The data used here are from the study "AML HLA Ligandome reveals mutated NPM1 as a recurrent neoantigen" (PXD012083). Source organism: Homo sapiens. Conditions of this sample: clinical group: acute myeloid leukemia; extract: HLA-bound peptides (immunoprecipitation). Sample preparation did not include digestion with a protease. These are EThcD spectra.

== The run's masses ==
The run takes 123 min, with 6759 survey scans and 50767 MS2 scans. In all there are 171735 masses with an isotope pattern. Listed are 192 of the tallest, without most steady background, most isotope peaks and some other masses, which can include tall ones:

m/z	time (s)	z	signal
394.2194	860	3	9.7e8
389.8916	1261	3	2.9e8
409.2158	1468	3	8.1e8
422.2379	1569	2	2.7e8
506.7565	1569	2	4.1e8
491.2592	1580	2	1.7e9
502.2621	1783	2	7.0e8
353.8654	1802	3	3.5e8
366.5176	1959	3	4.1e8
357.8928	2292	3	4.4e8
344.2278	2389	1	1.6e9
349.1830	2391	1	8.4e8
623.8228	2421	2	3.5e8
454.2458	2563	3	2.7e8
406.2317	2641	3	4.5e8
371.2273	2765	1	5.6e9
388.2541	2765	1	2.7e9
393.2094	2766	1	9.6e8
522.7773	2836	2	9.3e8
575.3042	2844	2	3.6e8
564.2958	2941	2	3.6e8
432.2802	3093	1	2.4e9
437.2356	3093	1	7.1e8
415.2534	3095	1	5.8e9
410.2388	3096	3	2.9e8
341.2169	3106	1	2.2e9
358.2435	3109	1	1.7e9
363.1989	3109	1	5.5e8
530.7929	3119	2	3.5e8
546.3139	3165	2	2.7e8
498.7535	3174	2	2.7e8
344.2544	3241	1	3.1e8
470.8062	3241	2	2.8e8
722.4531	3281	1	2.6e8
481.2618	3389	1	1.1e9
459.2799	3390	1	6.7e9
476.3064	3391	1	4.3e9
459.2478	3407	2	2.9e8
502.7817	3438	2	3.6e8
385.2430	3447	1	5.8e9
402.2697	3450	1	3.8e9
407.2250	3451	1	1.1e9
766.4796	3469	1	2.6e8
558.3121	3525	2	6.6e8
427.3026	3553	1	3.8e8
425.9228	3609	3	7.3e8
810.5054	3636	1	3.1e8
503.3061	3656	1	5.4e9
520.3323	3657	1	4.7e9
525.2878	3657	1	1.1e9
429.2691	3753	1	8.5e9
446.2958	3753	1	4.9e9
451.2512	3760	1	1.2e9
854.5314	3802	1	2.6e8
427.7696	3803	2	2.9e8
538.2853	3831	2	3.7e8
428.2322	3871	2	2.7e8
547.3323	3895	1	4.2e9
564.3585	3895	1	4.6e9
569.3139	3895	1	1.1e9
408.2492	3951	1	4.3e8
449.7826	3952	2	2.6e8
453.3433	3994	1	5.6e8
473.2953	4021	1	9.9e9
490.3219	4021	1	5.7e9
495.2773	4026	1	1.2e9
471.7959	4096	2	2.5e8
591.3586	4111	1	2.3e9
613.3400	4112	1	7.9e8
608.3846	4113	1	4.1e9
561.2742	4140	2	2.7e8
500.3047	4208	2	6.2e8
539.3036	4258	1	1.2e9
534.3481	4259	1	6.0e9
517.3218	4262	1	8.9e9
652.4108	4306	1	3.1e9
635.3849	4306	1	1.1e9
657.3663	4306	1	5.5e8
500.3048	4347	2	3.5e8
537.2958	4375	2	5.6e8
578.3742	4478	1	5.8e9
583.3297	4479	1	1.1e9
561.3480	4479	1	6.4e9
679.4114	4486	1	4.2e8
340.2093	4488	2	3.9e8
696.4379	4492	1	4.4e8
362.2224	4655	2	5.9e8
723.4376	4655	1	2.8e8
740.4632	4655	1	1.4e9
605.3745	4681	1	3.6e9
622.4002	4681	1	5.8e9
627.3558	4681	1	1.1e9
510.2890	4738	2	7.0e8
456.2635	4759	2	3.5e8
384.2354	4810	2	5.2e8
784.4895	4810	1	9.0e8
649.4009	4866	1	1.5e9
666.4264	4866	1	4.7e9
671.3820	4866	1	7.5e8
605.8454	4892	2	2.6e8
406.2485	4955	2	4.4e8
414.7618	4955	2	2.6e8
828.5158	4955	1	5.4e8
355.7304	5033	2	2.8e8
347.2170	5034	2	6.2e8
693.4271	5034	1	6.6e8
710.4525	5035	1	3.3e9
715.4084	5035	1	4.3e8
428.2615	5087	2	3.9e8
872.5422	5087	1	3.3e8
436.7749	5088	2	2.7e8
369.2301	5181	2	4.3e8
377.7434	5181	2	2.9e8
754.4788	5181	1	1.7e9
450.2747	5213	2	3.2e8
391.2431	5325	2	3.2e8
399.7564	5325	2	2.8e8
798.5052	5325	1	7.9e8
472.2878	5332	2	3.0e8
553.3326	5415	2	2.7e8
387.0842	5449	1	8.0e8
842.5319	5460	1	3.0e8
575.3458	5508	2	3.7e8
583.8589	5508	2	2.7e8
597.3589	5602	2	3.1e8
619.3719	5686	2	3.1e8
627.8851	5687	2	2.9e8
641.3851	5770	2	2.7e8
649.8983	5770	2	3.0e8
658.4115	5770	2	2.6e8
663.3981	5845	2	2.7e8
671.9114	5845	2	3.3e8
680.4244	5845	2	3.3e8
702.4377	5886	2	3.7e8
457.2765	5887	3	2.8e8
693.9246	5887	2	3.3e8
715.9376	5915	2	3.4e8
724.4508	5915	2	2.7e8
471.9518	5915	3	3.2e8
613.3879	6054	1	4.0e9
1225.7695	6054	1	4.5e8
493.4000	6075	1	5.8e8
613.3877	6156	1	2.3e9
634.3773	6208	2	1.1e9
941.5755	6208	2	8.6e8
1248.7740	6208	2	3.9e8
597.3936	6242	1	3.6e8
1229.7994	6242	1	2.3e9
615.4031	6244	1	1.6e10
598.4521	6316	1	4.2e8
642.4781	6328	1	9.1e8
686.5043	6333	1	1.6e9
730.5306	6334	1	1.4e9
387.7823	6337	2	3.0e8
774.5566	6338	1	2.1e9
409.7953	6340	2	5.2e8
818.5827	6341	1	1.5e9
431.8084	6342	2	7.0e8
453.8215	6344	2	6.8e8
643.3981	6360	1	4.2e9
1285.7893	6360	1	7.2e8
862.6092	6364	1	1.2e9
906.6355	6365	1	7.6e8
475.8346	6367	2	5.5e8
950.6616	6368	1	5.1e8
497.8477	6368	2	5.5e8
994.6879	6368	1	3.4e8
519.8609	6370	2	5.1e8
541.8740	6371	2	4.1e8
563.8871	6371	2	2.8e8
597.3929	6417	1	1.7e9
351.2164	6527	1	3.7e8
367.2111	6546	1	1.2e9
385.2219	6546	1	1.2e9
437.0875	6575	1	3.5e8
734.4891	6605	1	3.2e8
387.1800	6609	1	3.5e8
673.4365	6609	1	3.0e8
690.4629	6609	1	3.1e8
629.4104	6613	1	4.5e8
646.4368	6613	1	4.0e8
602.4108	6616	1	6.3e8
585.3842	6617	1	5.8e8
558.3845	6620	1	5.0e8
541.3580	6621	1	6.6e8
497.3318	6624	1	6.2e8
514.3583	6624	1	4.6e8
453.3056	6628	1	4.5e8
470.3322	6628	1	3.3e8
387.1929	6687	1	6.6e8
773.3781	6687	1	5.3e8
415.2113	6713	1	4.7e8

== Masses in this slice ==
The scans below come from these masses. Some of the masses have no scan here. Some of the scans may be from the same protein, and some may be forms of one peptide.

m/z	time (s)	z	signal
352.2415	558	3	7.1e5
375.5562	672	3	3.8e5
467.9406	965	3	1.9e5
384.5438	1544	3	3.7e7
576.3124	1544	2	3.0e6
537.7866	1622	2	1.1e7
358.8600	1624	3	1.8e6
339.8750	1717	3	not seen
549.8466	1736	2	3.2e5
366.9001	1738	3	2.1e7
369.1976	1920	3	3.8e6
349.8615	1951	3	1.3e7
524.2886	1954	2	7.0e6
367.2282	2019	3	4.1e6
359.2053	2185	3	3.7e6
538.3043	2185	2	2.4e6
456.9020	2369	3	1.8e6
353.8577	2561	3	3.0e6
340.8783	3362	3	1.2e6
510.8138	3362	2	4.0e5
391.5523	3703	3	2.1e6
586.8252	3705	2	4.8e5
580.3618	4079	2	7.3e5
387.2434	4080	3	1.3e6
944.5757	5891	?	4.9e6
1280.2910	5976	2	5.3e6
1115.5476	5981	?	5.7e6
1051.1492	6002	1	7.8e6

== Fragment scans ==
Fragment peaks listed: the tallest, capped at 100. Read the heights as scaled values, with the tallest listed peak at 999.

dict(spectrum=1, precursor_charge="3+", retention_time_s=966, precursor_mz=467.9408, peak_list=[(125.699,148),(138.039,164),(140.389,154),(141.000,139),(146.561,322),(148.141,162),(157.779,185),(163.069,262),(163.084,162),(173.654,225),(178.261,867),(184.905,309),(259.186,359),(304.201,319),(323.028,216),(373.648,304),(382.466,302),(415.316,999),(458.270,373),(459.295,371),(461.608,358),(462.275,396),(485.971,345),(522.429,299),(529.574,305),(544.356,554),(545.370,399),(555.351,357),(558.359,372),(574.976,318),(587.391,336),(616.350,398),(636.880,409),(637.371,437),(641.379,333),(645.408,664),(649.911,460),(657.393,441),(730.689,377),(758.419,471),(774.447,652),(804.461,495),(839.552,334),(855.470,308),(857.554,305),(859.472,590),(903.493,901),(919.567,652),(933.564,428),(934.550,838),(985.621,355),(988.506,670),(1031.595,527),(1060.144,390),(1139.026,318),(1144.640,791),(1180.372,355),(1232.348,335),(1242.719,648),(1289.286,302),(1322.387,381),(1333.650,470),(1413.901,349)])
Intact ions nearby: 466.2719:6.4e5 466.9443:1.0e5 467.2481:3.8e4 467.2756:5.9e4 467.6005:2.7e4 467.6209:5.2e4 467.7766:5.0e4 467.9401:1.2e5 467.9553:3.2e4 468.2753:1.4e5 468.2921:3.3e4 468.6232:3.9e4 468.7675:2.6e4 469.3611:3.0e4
Peptide matches:
  KLRETEEKLQK [99%]
Source protein: ATPase MORC2 (MORC2, Q9Y6X9)
Peak identities:
y6: 774.45
y10^2+: 637.37
z6: 758.42
z7: 859.47
z8: 988.51
c3: 415.32
c4: 544.36
c5: 645.41
c7: 903.49
c8: 1031.60
c10^2+: 636.88
prec-17^3+: 462.28

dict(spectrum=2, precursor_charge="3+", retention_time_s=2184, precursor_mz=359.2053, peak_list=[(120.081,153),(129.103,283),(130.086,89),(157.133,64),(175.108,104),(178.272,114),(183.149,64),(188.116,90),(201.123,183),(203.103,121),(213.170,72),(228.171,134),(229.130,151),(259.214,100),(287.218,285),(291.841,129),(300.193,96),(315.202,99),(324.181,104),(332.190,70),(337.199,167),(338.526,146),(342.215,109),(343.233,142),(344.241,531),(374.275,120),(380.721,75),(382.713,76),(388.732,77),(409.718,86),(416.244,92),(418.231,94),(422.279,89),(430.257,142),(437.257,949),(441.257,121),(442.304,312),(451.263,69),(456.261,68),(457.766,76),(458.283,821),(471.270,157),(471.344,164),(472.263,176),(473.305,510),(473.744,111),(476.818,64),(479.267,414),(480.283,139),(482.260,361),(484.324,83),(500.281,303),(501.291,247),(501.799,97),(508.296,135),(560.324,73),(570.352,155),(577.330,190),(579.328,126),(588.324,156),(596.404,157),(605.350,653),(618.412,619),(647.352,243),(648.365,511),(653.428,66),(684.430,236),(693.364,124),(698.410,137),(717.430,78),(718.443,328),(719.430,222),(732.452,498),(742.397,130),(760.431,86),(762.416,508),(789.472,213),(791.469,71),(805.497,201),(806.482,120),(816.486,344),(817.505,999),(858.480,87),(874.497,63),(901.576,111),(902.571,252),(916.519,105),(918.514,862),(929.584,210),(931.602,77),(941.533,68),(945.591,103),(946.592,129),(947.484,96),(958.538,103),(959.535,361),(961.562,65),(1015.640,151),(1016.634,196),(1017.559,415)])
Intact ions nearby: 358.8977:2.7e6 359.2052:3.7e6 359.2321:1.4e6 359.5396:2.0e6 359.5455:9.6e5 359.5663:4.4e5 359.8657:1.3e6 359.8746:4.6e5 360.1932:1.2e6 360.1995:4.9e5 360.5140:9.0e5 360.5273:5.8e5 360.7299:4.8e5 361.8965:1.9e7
Peptide matches:
  TTPIFANRR [99%]
Source protein: A-kinase anchor protein 13 (AKAP13, Q12802)
Peak identities:
y5^2+: 332.19
y6^2+: 388.73
y7^2+: 437.26
y7^3+: 291.84
z2: 315.20
z4: 500.28
z5: 647.35
z5^2+: 324.18
z6: 760.43
z6^2+: 380.72
z8: 958.54
b2: 203.10
c5: 577.33
c6: 648.37
c7: 762.42
c8: 918.51
y8-17^2+: 479.27
z4+1: 501.29
a2: 175.11
Imm-F: 120.08
Likely also present: RIGNFIVKK, charge 3, m/z 358.90; its peaks: y3 374.28, b4 441.26, b5 588.32, y7 805.50

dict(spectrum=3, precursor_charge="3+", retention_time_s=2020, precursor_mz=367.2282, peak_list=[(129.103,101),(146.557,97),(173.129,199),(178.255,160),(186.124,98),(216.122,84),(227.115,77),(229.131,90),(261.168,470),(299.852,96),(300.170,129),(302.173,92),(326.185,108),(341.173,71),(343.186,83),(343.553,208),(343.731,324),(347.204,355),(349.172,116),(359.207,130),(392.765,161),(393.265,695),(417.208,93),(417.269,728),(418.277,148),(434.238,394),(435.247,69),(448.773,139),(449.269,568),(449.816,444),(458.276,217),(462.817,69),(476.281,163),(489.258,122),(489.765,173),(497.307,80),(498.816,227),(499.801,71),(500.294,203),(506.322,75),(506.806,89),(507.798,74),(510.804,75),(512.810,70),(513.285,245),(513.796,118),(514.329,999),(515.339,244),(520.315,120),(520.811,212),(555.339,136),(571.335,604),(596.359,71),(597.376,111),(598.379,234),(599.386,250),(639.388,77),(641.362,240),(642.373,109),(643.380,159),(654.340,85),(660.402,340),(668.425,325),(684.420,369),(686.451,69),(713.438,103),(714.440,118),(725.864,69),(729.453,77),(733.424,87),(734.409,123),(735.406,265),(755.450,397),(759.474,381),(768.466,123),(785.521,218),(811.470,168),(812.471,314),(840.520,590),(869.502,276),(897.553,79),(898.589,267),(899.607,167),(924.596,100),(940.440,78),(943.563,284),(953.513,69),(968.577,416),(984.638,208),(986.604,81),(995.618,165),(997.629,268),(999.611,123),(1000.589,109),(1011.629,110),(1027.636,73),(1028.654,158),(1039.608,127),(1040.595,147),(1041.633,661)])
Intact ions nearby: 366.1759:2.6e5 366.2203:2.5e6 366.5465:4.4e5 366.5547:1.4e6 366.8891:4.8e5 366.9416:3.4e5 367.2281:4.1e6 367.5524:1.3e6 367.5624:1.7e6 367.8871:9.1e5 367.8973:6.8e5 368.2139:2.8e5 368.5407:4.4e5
Peptide matches:
  SRRLRVLEA [98%]
Source protein: Transcriptional adapter 3 (TADA3, O75528)
Peak identities:
z5: 571.34
z6: 684.42
z7: 840.52
z8^2+: 498.82
c2: 261.17
c3: 417.27
c5: 686.45
c5^2+: 343.73
c6: 785.52
c6^2+: 393.27
c8: 1027.64
c8^2+: 514.33
y8-17: 995.62
z8+1: 997.63
b2-17: 227.12
b8-17^2+: 497.31

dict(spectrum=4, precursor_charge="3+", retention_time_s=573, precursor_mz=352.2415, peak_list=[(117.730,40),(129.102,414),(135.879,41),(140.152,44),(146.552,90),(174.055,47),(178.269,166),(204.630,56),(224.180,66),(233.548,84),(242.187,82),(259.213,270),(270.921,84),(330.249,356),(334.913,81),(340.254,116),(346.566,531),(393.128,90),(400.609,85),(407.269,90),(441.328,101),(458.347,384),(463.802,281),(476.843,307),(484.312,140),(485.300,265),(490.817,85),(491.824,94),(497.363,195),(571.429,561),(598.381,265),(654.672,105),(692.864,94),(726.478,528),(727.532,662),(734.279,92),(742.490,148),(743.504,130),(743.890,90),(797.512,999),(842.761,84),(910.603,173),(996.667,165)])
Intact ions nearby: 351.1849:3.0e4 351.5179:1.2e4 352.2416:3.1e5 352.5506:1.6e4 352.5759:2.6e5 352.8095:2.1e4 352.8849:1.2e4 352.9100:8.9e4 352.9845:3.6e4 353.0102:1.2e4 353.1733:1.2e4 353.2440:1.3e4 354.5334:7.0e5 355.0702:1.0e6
Peptide matches:
  KLAKIRKPT [99%]
Source protein: Very-long-chain 3-oxoacyl-CoA reductase (HSD17B12, Q53GQ0)
Peak identities:
y6: 742.49
y7^2+: 407.27
z4: 485.30
z5: 598.38
z6: 726.48
z7: 797.51
z8: 910.60
b2: 242.19
c2: 259.21
c3: 330.25
c4: 458.35
c5: 571.43
c6: 727.53
c8^2+: 476.84
prec-17^3+: 346.57

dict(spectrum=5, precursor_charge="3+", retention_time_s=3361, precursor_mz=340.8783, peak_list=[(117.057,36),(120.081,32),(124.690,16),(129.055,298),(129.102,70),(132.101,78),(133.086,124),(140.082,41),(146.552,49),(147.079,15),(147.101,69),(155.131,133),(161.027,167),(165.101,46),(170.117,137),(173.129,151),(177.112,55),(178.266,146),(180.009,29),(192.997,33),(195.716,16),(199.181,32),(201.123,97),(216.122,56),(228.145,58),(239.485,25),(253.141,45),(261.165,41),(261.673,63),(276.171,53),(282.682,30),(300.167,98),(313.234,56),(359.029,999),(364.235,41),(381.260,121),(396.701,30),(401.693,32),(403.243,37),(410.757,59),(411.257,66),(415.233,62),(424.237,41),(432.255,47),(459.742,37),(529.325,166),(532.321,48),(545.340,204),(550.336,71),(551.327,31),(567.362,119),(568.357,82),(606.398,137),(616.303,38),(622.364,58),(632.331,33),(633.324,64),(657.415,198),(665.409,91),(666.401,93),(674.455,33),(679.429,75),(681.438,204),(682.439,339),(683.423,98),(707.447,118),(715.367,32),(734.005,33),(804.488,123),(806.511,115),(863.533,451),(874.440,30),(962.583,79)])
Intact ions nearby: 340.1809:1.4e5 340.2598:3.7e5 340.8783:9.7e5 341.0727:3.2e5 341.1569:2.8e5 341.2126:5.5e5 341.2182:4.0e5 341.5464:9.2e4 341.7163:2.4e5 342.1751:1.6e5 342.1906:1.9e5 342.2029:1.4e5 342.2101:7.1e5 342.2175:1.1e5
Peptide matches:
  TVFKITVGR [99%]
Source protein: TGF-beta-activated kinase 1 and MAP3K7-binding protein 3 (TAB3, Q8N5C8)
Peak identities:
y4: 432.26
y5: 545.34
y7^2+: 410.76
z2: 216.12
z5: 529.33
z6: 657.42
z7: 804.49
b2: 201.12
c5: 606.40
c6: 707.45
c7: 806.51
c8: 863.53
y4-17: 415.23
a2: 173.13
Imm-F: 120.08

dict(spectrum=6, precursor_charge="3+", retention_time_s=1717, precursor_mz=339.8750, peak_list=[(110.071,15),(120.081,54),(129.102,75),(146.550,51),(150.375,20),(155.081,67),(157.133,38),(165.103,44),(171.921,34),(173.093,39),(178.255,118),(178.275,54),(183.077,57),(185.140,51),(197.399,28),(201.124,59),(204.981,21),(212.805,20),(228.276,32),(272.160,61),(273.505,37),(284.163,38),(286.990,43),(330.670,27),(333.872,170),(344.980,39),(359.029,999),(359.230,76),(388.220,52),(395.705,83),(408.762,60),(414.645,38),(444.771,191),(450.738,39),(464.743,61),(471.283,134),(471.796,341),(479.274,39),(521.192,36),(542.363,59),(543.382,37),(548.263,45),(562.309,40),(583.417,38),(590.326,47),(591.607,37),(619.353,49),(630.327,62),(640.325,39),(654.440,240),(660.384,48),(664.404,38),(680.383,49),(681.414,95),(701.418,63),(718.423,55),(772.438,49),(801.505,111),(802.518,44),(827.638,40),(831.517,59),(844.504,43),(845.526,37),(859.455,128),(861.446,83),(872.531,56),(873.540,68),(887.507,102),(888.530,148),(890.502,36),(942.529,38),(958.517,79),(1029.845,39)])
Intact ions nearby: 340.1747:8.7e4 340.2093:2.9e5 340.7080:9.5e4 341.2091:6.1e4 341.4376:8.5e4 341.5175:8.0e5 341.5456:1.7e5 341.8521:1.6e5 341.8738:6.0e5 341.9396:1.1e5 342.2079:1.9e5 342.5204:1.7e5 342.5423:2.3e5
Peptide matches:
  EAFKPKIGK [99%]
Source protein: Protein lin-54 homolog (LIN54, Q6MZP7)
Peak identities:
y5: 542.36
z6: 654.44
z7: 801.51
z8: 872.53
c5: 590.33
c6: 718.42
c7: 831.52
c8: 888.53
c8^2+: 444.77
y1-18: 129.10
z7+1: 802.52
b2-18: 183.08
a2: 173.09
prec-18^3+: 333.87
Imm-F: 120.08

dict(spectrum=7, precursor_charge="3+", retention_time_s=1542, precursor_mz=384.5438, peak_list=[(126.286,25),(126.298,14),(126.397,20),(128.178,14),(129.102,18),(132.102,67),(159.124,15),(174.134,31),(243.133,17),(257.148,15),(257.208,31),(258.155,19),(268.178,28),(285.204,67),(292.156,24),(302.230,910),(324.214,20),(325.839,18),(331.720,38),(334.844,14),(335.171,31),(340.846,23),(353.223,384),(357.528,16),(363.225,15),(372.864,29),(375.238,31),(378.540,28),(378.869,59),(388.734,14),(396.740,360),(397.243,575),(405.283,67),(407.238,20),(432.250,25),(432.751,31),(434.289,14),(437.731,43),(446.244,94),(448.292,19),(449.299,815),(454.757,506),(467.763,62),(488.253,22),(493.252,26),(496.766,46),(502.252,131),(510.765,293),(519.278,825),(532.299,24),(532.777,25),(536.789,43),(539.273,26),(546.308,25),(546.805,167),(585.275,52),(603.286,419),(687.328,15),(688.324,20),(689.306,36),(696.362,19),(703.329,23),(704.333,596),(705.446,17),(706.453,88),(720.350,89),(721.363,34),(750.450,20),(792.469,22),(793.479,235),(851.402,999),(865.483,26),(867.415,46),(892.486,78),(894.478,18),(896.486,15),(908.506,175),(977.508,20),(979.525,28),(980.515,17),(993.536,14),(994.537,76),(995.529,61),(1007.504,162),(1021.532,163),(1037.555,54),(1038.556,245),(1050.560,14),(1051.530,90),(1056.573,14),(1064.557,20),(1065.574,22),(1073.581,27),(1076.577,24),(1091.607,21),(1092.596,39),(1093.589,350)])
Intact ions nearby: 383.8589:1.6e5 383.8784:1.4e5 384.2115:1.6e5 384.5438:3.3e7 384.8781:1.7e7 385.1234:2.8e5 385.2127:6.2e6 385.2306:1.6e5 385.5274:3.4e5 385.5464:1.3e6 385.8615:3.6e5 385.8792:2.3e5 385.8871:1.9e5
Peptide matches:
  KRFTRSDEL [99%]
Source protein: Transcription factor Sp1 (SP1, P08047) (or a close relative)
Peak identities:
y1: 132.10
y6: 720.35
y7: 867.42
z5: 603.29
z6: 704.33
z7: 851.40
z8: 1007.50
b2: 285.20
b6^2+: 388.73
b7^2+: 446.24
b8^2+: 510.77
c2: 302.23
c3: 449.30
c5: 706.45
c6: 793.48
c6^2+: 397.24
c7: 908.51
c7^2+: 454.76
c8: 1037.56
c8^2+: 519.28
y2-18: 243.13
y6-17: 703.33
b2-17: 268.18
b4-18^2+: 258.16
b7-17^2+: 437.73
b8-17^2+: 502.25
c3-1: 448.29
c6-1: 792.47
a2: 257.21
prec-18^3+: 378.54
prec-17^3+: 378.87

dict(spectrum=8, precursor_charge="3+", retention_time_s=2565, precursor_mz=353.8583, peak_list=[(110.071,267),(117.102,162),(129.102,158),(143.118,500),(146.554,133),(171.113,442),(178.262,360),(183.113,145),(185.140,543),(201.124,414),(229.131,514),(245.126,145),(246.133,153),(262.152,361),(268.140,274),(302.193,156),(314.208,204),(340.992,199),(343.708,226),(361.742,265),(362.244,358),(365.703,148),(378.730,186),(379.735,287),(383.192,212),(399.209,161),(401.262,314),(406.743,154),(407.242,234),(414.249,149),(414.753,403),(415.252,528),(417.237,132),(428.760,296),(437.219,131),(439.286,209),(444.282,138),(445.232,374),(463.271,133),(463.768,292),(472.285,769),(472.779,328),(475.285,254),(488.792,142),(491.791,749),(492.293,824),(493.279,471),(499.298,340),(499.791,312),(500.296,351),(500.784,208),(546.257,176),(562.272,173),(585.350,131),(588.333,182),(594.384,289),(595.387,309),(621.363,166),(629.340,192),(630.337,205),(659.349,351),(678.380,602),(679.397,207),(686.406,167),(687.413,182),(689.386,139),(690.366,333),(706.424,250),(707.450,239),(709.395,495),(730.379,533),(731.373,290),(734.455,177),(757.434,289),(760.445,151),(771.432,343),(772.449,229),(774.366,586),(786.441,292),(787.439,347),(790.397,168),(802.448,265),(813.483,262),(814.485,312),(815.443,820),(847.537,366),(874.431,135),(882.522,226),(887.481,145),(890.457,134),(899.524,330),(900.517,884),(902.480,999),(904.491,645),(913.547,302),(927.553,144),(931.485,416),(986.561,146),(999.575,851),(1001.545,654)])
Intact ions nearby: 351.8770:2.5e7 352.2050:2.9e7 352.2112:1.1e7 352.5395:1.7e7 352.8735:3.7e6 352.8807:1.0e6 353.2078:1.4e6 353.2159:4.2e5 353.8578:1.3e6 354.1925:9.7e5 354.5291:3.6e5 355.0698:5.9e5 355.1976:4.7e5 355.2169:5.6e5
Peptide matches:
  AVVDIYHSR [99%]
Source protein: Transcriptional adapter 2-alpha (TADA2A, O75478)
Peak identities:
y2: 262.15
y3: 399.21
y4: 562.27
y6: 790.40
y7^2+: 445.23
z2: 246.13
z3: 383.19
z4: 546.26
z5: 659.35
z6: 774.37
z7^2+: 437.22
b2: 171.11
c6: 678.38
c7: 815.44
c8: 902.48
y2-17: 245.13
a2: 143.12
Imm-H: 110.07

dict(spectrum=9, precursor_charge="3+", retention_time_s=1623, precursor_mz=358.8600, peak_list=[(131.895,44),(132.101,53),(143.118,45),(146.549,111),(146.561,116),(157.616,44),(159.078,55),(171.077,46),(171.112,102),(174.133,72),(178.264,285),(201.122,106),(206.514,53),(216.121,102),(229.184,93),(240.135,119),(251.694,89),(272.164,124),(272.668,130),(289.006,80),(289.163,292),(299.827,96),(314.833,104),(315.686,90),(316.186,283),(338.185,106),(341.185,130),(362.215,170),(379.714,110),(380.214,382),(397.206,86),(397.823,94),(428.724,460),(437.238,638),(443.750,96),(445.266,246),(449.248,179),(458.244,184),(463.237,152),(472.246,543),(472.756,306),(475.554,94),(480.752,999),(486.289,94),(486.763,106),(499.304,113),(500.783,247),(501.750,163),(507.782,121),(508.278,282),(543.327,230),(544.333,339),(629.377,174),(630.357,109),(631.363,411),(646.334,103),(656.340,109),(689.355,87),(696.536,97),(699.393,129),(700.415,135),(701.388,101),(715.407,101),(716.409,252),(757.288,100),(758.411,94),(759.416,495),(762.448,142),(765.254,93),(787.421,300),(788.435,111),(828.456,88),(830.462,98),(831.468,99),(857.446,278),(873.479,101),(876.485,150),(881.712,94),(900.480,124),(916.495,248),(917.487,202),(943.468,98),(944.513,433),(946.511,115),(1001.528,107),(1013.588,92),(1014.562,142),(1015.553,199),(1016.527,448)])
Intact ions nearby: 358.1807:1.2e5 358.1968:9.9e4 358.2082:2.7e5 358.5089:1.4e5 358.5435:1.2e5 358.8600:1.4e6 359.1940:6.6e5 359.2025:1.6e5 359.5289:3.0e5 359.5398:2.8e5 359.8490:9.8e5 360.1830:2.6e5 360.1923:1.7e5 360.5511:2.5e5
Peptide matches:
  DRRVSQNSL [99%]
Source protein: Kinase D-interacting substrate of 220 kDa (KIDINS220, Q9ULH0)
Peak identities:
y1: 132.10
z7: 787.42
b7^2+: 428.72
b8: 943.47
b8^2+: 472.25
c2: 289.16
c3: 445.27
c4: 544.33
c4^2+: 272.67
c5: 631.36
c5^2+: 316.19
c6: 759.42
c6^2+: 380.21
c7: 873.48
c7^2+: 437.24
c8^2+: 480.75
y2-18: 201.12
b8-18^2+: 463.24
c4-1: 543.33
c5-1: 630.36
c6-1: 758.41

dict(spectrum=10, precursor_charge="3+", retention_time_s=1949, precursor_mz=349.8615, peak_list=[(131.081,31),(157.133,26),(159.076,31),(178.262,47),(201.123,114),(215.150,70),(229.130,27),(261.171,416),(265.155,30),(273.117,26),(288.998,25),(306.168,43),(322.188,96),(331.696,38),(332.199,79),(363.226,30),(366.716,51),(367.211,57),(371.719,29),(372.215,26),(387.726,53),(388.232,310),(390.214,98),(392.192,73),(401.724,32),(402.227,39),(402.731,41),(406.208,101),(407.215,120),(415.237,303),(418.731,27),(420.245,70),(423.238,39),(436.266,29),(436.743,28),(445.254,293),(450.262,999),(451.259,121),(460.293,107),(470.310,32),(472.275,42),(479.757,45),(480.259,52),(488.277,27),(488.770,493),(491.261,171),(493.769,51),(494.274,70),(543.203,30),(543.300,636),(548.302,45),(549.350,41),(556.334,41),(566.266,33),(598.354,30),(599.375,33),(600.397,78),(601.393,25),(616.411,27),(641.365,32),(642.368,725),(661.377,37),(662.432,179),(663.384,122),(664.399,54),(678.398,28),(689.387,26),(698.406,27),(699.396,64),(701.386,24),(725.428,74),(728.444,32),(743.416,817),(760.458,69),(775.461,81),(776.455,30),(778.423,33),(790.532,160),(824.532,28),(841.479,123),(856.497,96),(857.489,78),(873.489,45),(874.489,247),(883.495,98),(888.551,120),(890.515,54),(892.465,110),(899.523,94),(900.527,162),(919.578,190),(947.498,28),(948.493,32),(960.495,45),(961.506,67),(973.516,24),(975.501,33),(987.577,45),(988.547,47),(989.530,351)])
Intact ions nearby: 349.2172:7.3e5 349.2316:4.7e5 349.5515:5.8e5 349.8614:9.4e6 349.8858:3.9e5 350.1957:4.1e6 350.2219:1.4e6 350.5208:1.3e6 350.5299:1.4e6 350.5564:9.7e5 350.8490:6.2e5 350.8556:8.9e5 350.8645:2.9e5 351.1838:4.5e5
Peptide matches:
  ASNPRVTRF [99%]
Source protein: Histone chaperone ASF1B (ASF1B, Q9NVP2) (or a close relative)
Peak identities:
y2: 322.19
y3: 423.24
y5: 678.40
y6: 775.46
y6^2+: 388.23
y7^2+: 445.25
y8^2+: 488.77
z2: 306.17
z3: 407.22
z5^2+: 331.70
z7: 873.49
z8: 960.50
b2: 159.08
b3: 273.12
c5: 543.30
c6: 642.37
c7: 743.42
c7^2+: 372.22
c8: 899.52
c8^2+: 450.26
y3-17: 406.21
y5-17: 661.38
y7-17^2+: 436.74
y8-18^2+: 479.76
y8-17^2+: 480.26
z7+1: 874.49
c6-1: 641.37
a2: 131.08
int(VT): 201.12

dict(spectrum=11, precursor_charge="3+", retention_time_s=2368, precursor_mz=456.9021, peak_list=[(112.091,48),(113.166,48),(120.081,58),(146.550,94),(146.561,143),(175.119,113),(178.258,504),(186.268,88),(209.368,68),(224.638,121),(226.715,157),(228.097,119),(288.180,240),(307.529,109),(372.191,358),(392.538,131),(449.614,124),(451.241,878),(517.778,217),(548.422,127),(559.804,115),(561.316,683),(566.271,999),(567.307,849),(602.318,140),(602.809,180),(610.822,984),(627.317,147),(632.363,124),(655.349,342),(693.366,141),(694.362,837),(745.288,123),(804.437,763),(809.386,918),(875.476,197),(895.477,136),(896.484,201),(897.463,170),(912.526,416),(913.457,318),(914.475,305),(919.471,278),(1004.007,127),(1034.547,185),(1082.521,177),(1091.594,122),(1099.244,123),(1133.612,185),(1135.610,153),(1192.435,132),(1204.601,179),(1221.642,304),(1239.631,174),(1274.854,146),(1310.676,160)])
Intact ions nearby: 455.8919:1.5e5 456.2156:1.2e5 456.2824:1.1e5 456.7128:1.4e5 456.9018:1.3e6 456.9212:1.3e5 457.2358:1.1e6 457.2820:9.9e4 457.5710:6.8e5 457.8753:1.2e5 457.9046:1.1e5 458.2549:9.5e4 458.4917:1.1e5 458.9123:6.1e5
Peptide matches:
  NRYDKDKPVSF [99%]
Source protein: THAP domain-containing protein 1 (THAP1, Q9NVV9)
Peak identities:
z5: 561.32
z7: 804.44
z8: 919.47
z9: 1082.52
b10^2+: 602.32
c2: 288.18
c3: 451.24
c4: 566.27
c5: 694.36
c6: 809.39
c8: 1034.55
c8^2+: 517.78
c9: 1133.61
c9^2+: 567.31
c10^2+: 610.82
z10+1: 1239.63
Imm-F: 120.08

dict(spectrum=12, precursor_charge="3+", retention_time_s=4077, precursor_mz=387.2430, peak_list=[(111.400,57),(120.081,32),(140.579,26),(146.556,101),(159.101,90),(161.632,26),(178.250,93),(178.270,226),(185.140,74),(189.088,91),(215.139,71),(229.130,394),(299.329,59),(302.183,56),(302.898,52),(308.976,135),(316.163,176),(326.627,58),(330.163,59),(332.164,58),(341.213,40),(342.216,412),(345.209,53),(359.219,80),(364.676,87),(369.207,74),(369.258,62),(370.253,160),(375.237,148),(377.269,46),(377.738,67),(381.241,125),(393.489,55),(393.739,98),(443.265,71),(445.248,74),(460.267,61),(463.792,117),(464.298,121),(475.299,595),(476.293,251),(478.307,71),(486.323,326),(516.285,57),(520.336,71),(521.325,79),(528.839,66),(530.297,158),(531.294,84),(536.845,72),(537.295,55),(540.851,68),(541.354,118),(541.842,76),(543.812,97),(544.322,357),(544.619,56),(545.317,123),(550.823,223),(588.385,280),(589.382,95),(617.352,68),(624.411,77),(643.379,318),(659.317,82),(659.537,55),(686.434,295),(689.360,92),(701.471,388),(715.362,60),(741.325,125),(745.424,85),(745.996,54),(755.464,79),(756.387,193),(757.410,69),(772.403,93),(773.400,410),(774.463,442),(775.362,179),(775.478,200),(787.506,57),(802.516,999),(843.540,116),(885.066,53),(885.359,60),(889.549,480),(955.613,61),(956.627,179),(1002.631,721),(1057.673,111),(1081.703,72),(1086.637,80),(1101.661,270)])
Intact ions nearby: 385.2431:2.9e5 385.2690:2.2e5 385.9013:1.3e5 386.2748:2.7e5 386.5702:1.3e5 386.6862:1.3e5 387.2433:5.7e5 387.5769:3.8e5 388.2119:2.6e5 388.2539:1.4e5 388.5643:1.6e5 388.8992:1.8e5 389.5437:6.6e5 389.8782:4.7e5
Peptide matches:
  STIRLLTSLR [99%]
Source protein: T-complex protein 1 subunit gamma (CCT3, P49368)
Peak identities:
y3: 375.24
y8^2+: 486.32
y9^2+: 536.85
z1: 159.10
z3: 359.22
z4: 460.27
z6: 686.43
z8: 955.61
z8^2+: 478.31
z9^2+: 528.84
b2: 189.09
c4: 475.30
c5: 588.39
c6: 701.47
c7: 802.52
c8: 889.55
c9: 1002.63
z7+1: 843.54
z8+1: 956.63
z9+1: 1057.67
prec-18^3+: 381.24

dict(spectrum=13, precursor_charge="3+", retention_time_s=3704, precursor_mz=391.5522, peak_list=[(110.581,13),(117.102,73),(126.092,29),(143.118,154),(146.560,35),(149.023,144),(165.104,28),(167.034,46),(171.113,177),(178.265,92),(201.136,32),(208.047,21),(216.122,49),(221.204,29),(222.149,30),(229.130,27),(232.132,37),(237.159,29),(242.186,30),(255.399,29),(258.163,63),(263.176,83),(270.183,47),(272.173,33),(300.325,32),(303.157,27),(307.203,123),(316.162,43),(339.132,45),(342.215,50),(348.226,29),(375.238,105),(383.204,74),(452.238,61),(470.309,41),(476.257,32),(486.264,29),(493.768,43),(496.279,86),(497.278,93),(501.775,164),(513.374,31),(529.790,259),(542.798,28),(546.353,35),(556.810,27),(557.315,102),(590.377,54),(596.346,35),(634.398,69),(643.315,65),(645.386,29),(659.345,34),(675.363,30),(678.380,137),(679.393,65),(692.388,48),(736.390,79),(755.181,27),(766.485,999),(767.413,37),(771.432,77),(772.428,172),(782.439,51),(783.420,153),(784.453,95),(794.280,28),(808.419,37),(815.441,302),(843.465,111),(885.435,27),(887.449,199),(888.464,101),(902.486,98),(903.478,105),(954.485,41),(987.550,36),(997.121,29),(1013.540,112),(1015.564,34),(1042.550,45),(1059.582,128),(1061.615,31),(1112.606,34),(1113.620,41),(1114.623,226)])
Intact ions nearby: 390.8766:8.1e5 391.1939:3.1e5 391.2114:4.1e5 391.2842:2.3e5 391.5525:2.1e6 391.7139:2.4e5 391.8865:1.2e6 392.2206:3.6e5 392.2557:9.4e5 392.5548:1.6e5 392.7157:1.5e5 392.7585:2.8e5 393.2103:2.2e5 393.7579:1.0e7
Against scan 8, the neutral mass is about 113.08 Da heavier. Shared peaks include that scan's b2, c6, c7 and c8. Moved by the same mass, divided by the ion's charge: scan 8's y2 to 375.24 (y3 here), y4 to 675.36 (y5 here), y6 to 903.48 (y7 here), y7^2+ to 501.78 (y8^2+ here), z3 to 496.28 (z4 here).
Peptide matches:
  AVVDIYHSRL [99%]
Source protein: Transcriptional adapter 2-alpha (TADA2A, O75478)
Peak identities:
y3: 375.24
y5: 675.36
y7: 903.48
y7^2+: 452.24
y8^2+: 501.78
z4: 496.28
z5: 659.35
z6: 772.43
z7: 887.45
z8^2+: 493.77
b2: 171.11
b3: 270.18
b8: 885.44
c6: 678.38
c7: 815.44
c8: 902.49
c9^2+: 529.79
y6-17: 771.43
y9-17^2+: 542.80
z7+1: 888.46
a2: 143.12
a3: 242.19

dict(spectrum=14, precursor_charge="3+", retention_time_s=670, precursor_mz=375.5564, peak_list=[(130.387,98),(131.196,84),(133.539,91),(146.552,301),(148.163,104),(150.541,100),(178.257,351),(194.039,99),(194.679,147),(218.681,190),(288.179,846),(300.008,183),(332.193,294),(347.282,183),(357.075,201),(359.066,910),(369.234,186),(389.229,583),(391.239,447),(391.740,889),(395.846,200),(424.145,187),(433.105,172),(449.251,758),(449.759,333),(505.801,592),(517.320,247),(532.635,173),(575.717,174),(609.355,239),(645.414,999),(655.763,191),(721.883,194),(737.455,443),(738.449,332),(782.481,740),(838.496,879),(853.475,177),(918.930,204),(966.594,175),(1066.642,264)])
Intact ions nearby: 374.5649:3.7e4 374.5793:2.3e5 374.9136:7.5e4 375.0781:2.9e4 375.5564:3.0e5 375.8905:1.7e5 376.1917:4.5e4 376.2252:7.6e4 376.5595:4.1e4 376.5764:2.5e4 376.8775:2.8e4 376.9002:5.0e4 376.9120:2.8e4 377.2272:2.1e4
Peptide matches:
  NRTKKHDLL [99%]
Source protein: Transcriptional adapter 3 (TADA3, O75528)
Peak identities:
y8^2+: 505.80
z5: 609.36
z6: 737.46
z7: 838.50
c2: 288.18
c3: 389.23
c4: 517.32
c5: 645.41
c6: 782.48
c6^2+: 391.74
c7^2+: 449.25

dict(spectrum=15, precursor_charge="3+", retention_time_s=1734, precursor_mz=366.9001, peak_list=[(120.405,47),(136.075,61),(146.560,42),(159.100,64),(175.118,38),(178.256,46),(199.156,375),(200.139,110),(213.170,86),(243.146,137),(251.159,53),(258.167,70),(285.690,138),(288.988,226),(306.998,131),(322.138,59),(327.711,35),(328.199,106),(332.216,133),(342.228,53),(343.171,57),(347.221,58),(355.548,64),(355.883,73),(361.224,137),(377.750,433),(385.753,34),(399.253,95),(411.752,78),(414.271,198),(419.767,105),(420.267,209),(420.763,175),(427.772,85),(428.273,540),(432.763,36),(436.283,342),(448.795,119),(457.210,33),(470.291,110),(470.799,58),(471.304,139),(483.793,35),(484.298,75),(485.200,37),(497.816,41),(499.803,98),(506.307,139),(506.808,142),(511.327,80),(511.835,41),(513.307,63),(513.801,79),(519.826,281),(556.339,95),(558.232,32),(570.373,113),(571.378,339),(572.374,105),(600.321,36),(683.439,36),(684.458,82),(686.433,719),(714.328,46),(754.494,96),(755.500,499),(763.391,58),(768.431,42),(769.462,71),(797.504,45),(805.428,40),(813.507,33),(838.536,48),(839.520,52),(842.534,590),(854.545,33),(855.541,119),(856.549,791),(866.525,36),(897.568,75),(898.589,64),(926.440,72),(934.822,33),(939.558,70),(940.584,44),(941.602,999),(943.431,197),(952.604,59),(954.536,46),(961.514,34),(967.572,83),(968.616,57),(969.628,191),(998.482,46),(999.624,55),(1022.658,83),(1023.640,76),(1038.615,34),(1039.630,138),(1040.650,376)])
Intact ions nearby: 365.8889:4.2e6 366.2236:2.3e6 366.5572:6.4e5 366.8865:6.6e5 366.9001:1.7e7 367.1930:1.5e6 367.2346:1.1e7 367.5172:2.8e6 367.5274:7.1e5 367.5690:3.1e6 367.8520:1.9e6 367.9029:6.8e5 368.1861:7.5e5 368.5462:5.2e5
Peptide matches:
  NITAIRRVR [99%]
Source protein: T-complex protein 1 subunit gamma (CCT3, P49368)
Peak identities:
y1: 175.12
y7^2+: 436.28
z1: 159.10
z2: 258.17
z3: 414.27
z4: 570.37
z4^2+: 285.69
z5^2+: 342.23
z6: 754.49
z6^2+: 377.75
z7: 855.54
z7^2+: 428.27
z8: 968.62
b5: 513.31
c6: 686.43
c7: 842.53
c8: 941.60
c8^2+: 471.30
y7-17^2+: 427.77
z4+1: 571.38
z6+1: 755.50
z7+1: 856.55
z8+1: 969.63
a2: 200.14
prec-17^3+: 361.22

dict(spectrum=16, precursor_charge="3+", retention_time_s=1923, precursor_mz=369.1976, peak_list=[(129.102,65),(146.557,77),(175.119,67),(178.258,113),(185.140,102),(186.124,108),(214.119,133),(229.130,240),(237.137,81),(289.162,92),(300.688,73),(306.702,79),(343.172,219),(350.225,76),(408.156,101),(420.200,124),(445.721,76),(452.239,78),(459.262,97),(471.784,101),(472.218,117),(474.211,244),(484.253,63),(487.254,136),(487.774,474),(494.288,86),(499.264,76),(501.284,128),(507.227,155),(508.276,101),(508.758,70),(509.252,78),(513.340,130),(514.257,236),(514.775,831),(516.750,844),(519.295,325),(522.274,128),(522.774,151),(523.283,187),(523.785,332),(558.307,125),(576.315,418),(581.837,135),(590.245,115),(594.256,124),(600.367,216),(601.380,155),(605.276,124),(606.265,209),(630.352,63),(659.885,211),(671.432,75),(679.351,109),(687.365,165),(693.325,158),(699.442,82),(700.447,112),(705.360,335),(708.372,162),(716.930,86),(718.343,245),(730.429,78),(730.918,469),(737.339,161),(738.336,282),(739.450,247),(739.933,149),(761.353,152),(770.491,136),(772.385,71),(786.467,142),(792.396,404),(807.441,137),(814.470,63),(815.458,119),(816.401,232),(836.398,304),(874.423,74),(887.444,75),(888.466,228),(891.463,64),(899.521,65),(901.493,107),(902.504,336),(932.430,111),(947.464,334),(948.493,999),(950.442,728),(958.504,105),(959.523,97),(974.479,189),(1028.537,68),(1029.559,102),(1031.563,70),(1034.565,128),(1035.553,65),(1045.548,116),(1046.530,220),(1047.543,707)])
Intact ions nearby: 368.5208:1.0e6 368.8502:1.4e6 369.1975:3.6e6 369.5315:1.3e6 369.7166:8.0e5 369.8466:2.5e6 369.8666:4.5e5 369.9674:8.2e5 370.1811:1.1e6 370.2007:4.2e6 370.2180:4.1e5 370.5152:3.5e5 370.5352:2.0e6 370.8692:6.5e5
Peptide matches:
  MGSDVSVVRR [99%]
Source protein: Saccharopine dehydrogenase-like oxidoreductase (SCCPDH, Q8NBX0)
Peak identities:
y1: 175.12
y8^2+: 459.26
y9^2+: 487.77
z4: 513.34
z5: 600.37
z5^2+: 300.69
z6: 699.44
z6^2+: 350.23
z7: 814.47
z8: 901.49
z9: 958.50
c4: 408.16
c5: 507.23
c6: 594.26
c7: 693.33
c8: 792.40
c9: 948.49
y8-18: 899.52
z5+1: 601.38
z6+1: 700.45
z8+1: 902.50
z9+1: 959.52

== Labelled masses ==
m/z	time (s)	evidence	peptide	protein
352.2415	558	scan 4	KLAKIRKPT	HSD17B12
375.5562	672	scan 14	NRTKKHDLL	TADA3
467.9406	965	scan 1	KLRETEEKLQK	MORC2
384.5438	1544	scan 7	KRFTRSDEL	SP1 (or a close relative)
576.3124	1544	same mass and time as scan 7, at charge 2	KRFTRSDEL	SP1 (or a close relative)
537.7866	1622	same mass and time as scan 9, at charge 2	DRRVSQNSL	KIDINS220
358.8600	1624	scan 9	DRRVSQNSL	KIDINS220
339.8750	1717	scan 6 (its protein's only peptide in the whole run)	EAFKPKIGK	LIN54 (rests on one peptide)
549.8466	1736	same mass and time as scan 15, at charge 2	NITAIRRVR	CCT3
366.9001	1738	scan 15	NITAIRRVR	CCT3
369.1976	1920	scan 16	MGSDVSVVRR	SCCPDH
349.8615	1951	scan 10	ASNPRVTRF	ASF1B (or a close relative)
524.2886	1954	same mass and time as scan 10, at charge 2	ASNPRVTRF	ASF1B (or a close relative)
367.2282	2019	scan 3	SRRLRVLEA	TADA3
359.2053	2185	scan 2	TTPIFANRR	AKAP13
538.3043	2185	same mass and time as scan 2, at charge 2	TTPIFANRR	AKAP13
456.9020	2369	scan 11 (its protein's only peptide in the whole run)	NRYDKDKPVSF	THAP1 (rests on one peptide)
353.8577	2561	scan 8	AVVDIYHSR	TADA2A
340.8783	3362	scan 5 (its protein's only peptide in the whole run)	TVFKITVGR	TAB3 (rests on one peptide)
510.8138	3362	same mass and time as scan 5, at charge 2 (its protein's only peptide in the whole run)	TVFKITVGR	TAB3 (rests on one peptide)
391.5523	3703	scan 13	AVVDIYHSRL	TADA2A
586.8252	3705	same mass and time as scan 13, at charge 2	AVVDIYHSRL	TADA2A
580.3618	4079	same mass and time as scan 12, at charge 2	STIRLLTSLR	CCT3
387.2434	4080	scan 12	STIRLLTSLR	CCT3
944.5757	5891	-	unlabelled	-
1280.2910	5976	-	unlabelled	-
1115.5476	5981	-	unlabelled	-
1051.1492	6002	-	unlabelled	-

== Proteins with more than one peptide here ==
- Scans 3 and 14: 2 peptides of Transcriptional adapter 3 (TADA3, O75528). These scans cover residues 58-66 and 360-368 of its 432 residues.
- Scans 8 and 13: 2 peptides of Transcriptional adapter 2-alpha (TADA2A, O75478). These scans cover residues 206-215 of its 443 residues.
- Scans 12 and 15: 2 peptides of T-complex protein 1 subunit gamma (CCT3, P49368). These scans cover residues 308-316 and 458-467 of its 545 residues.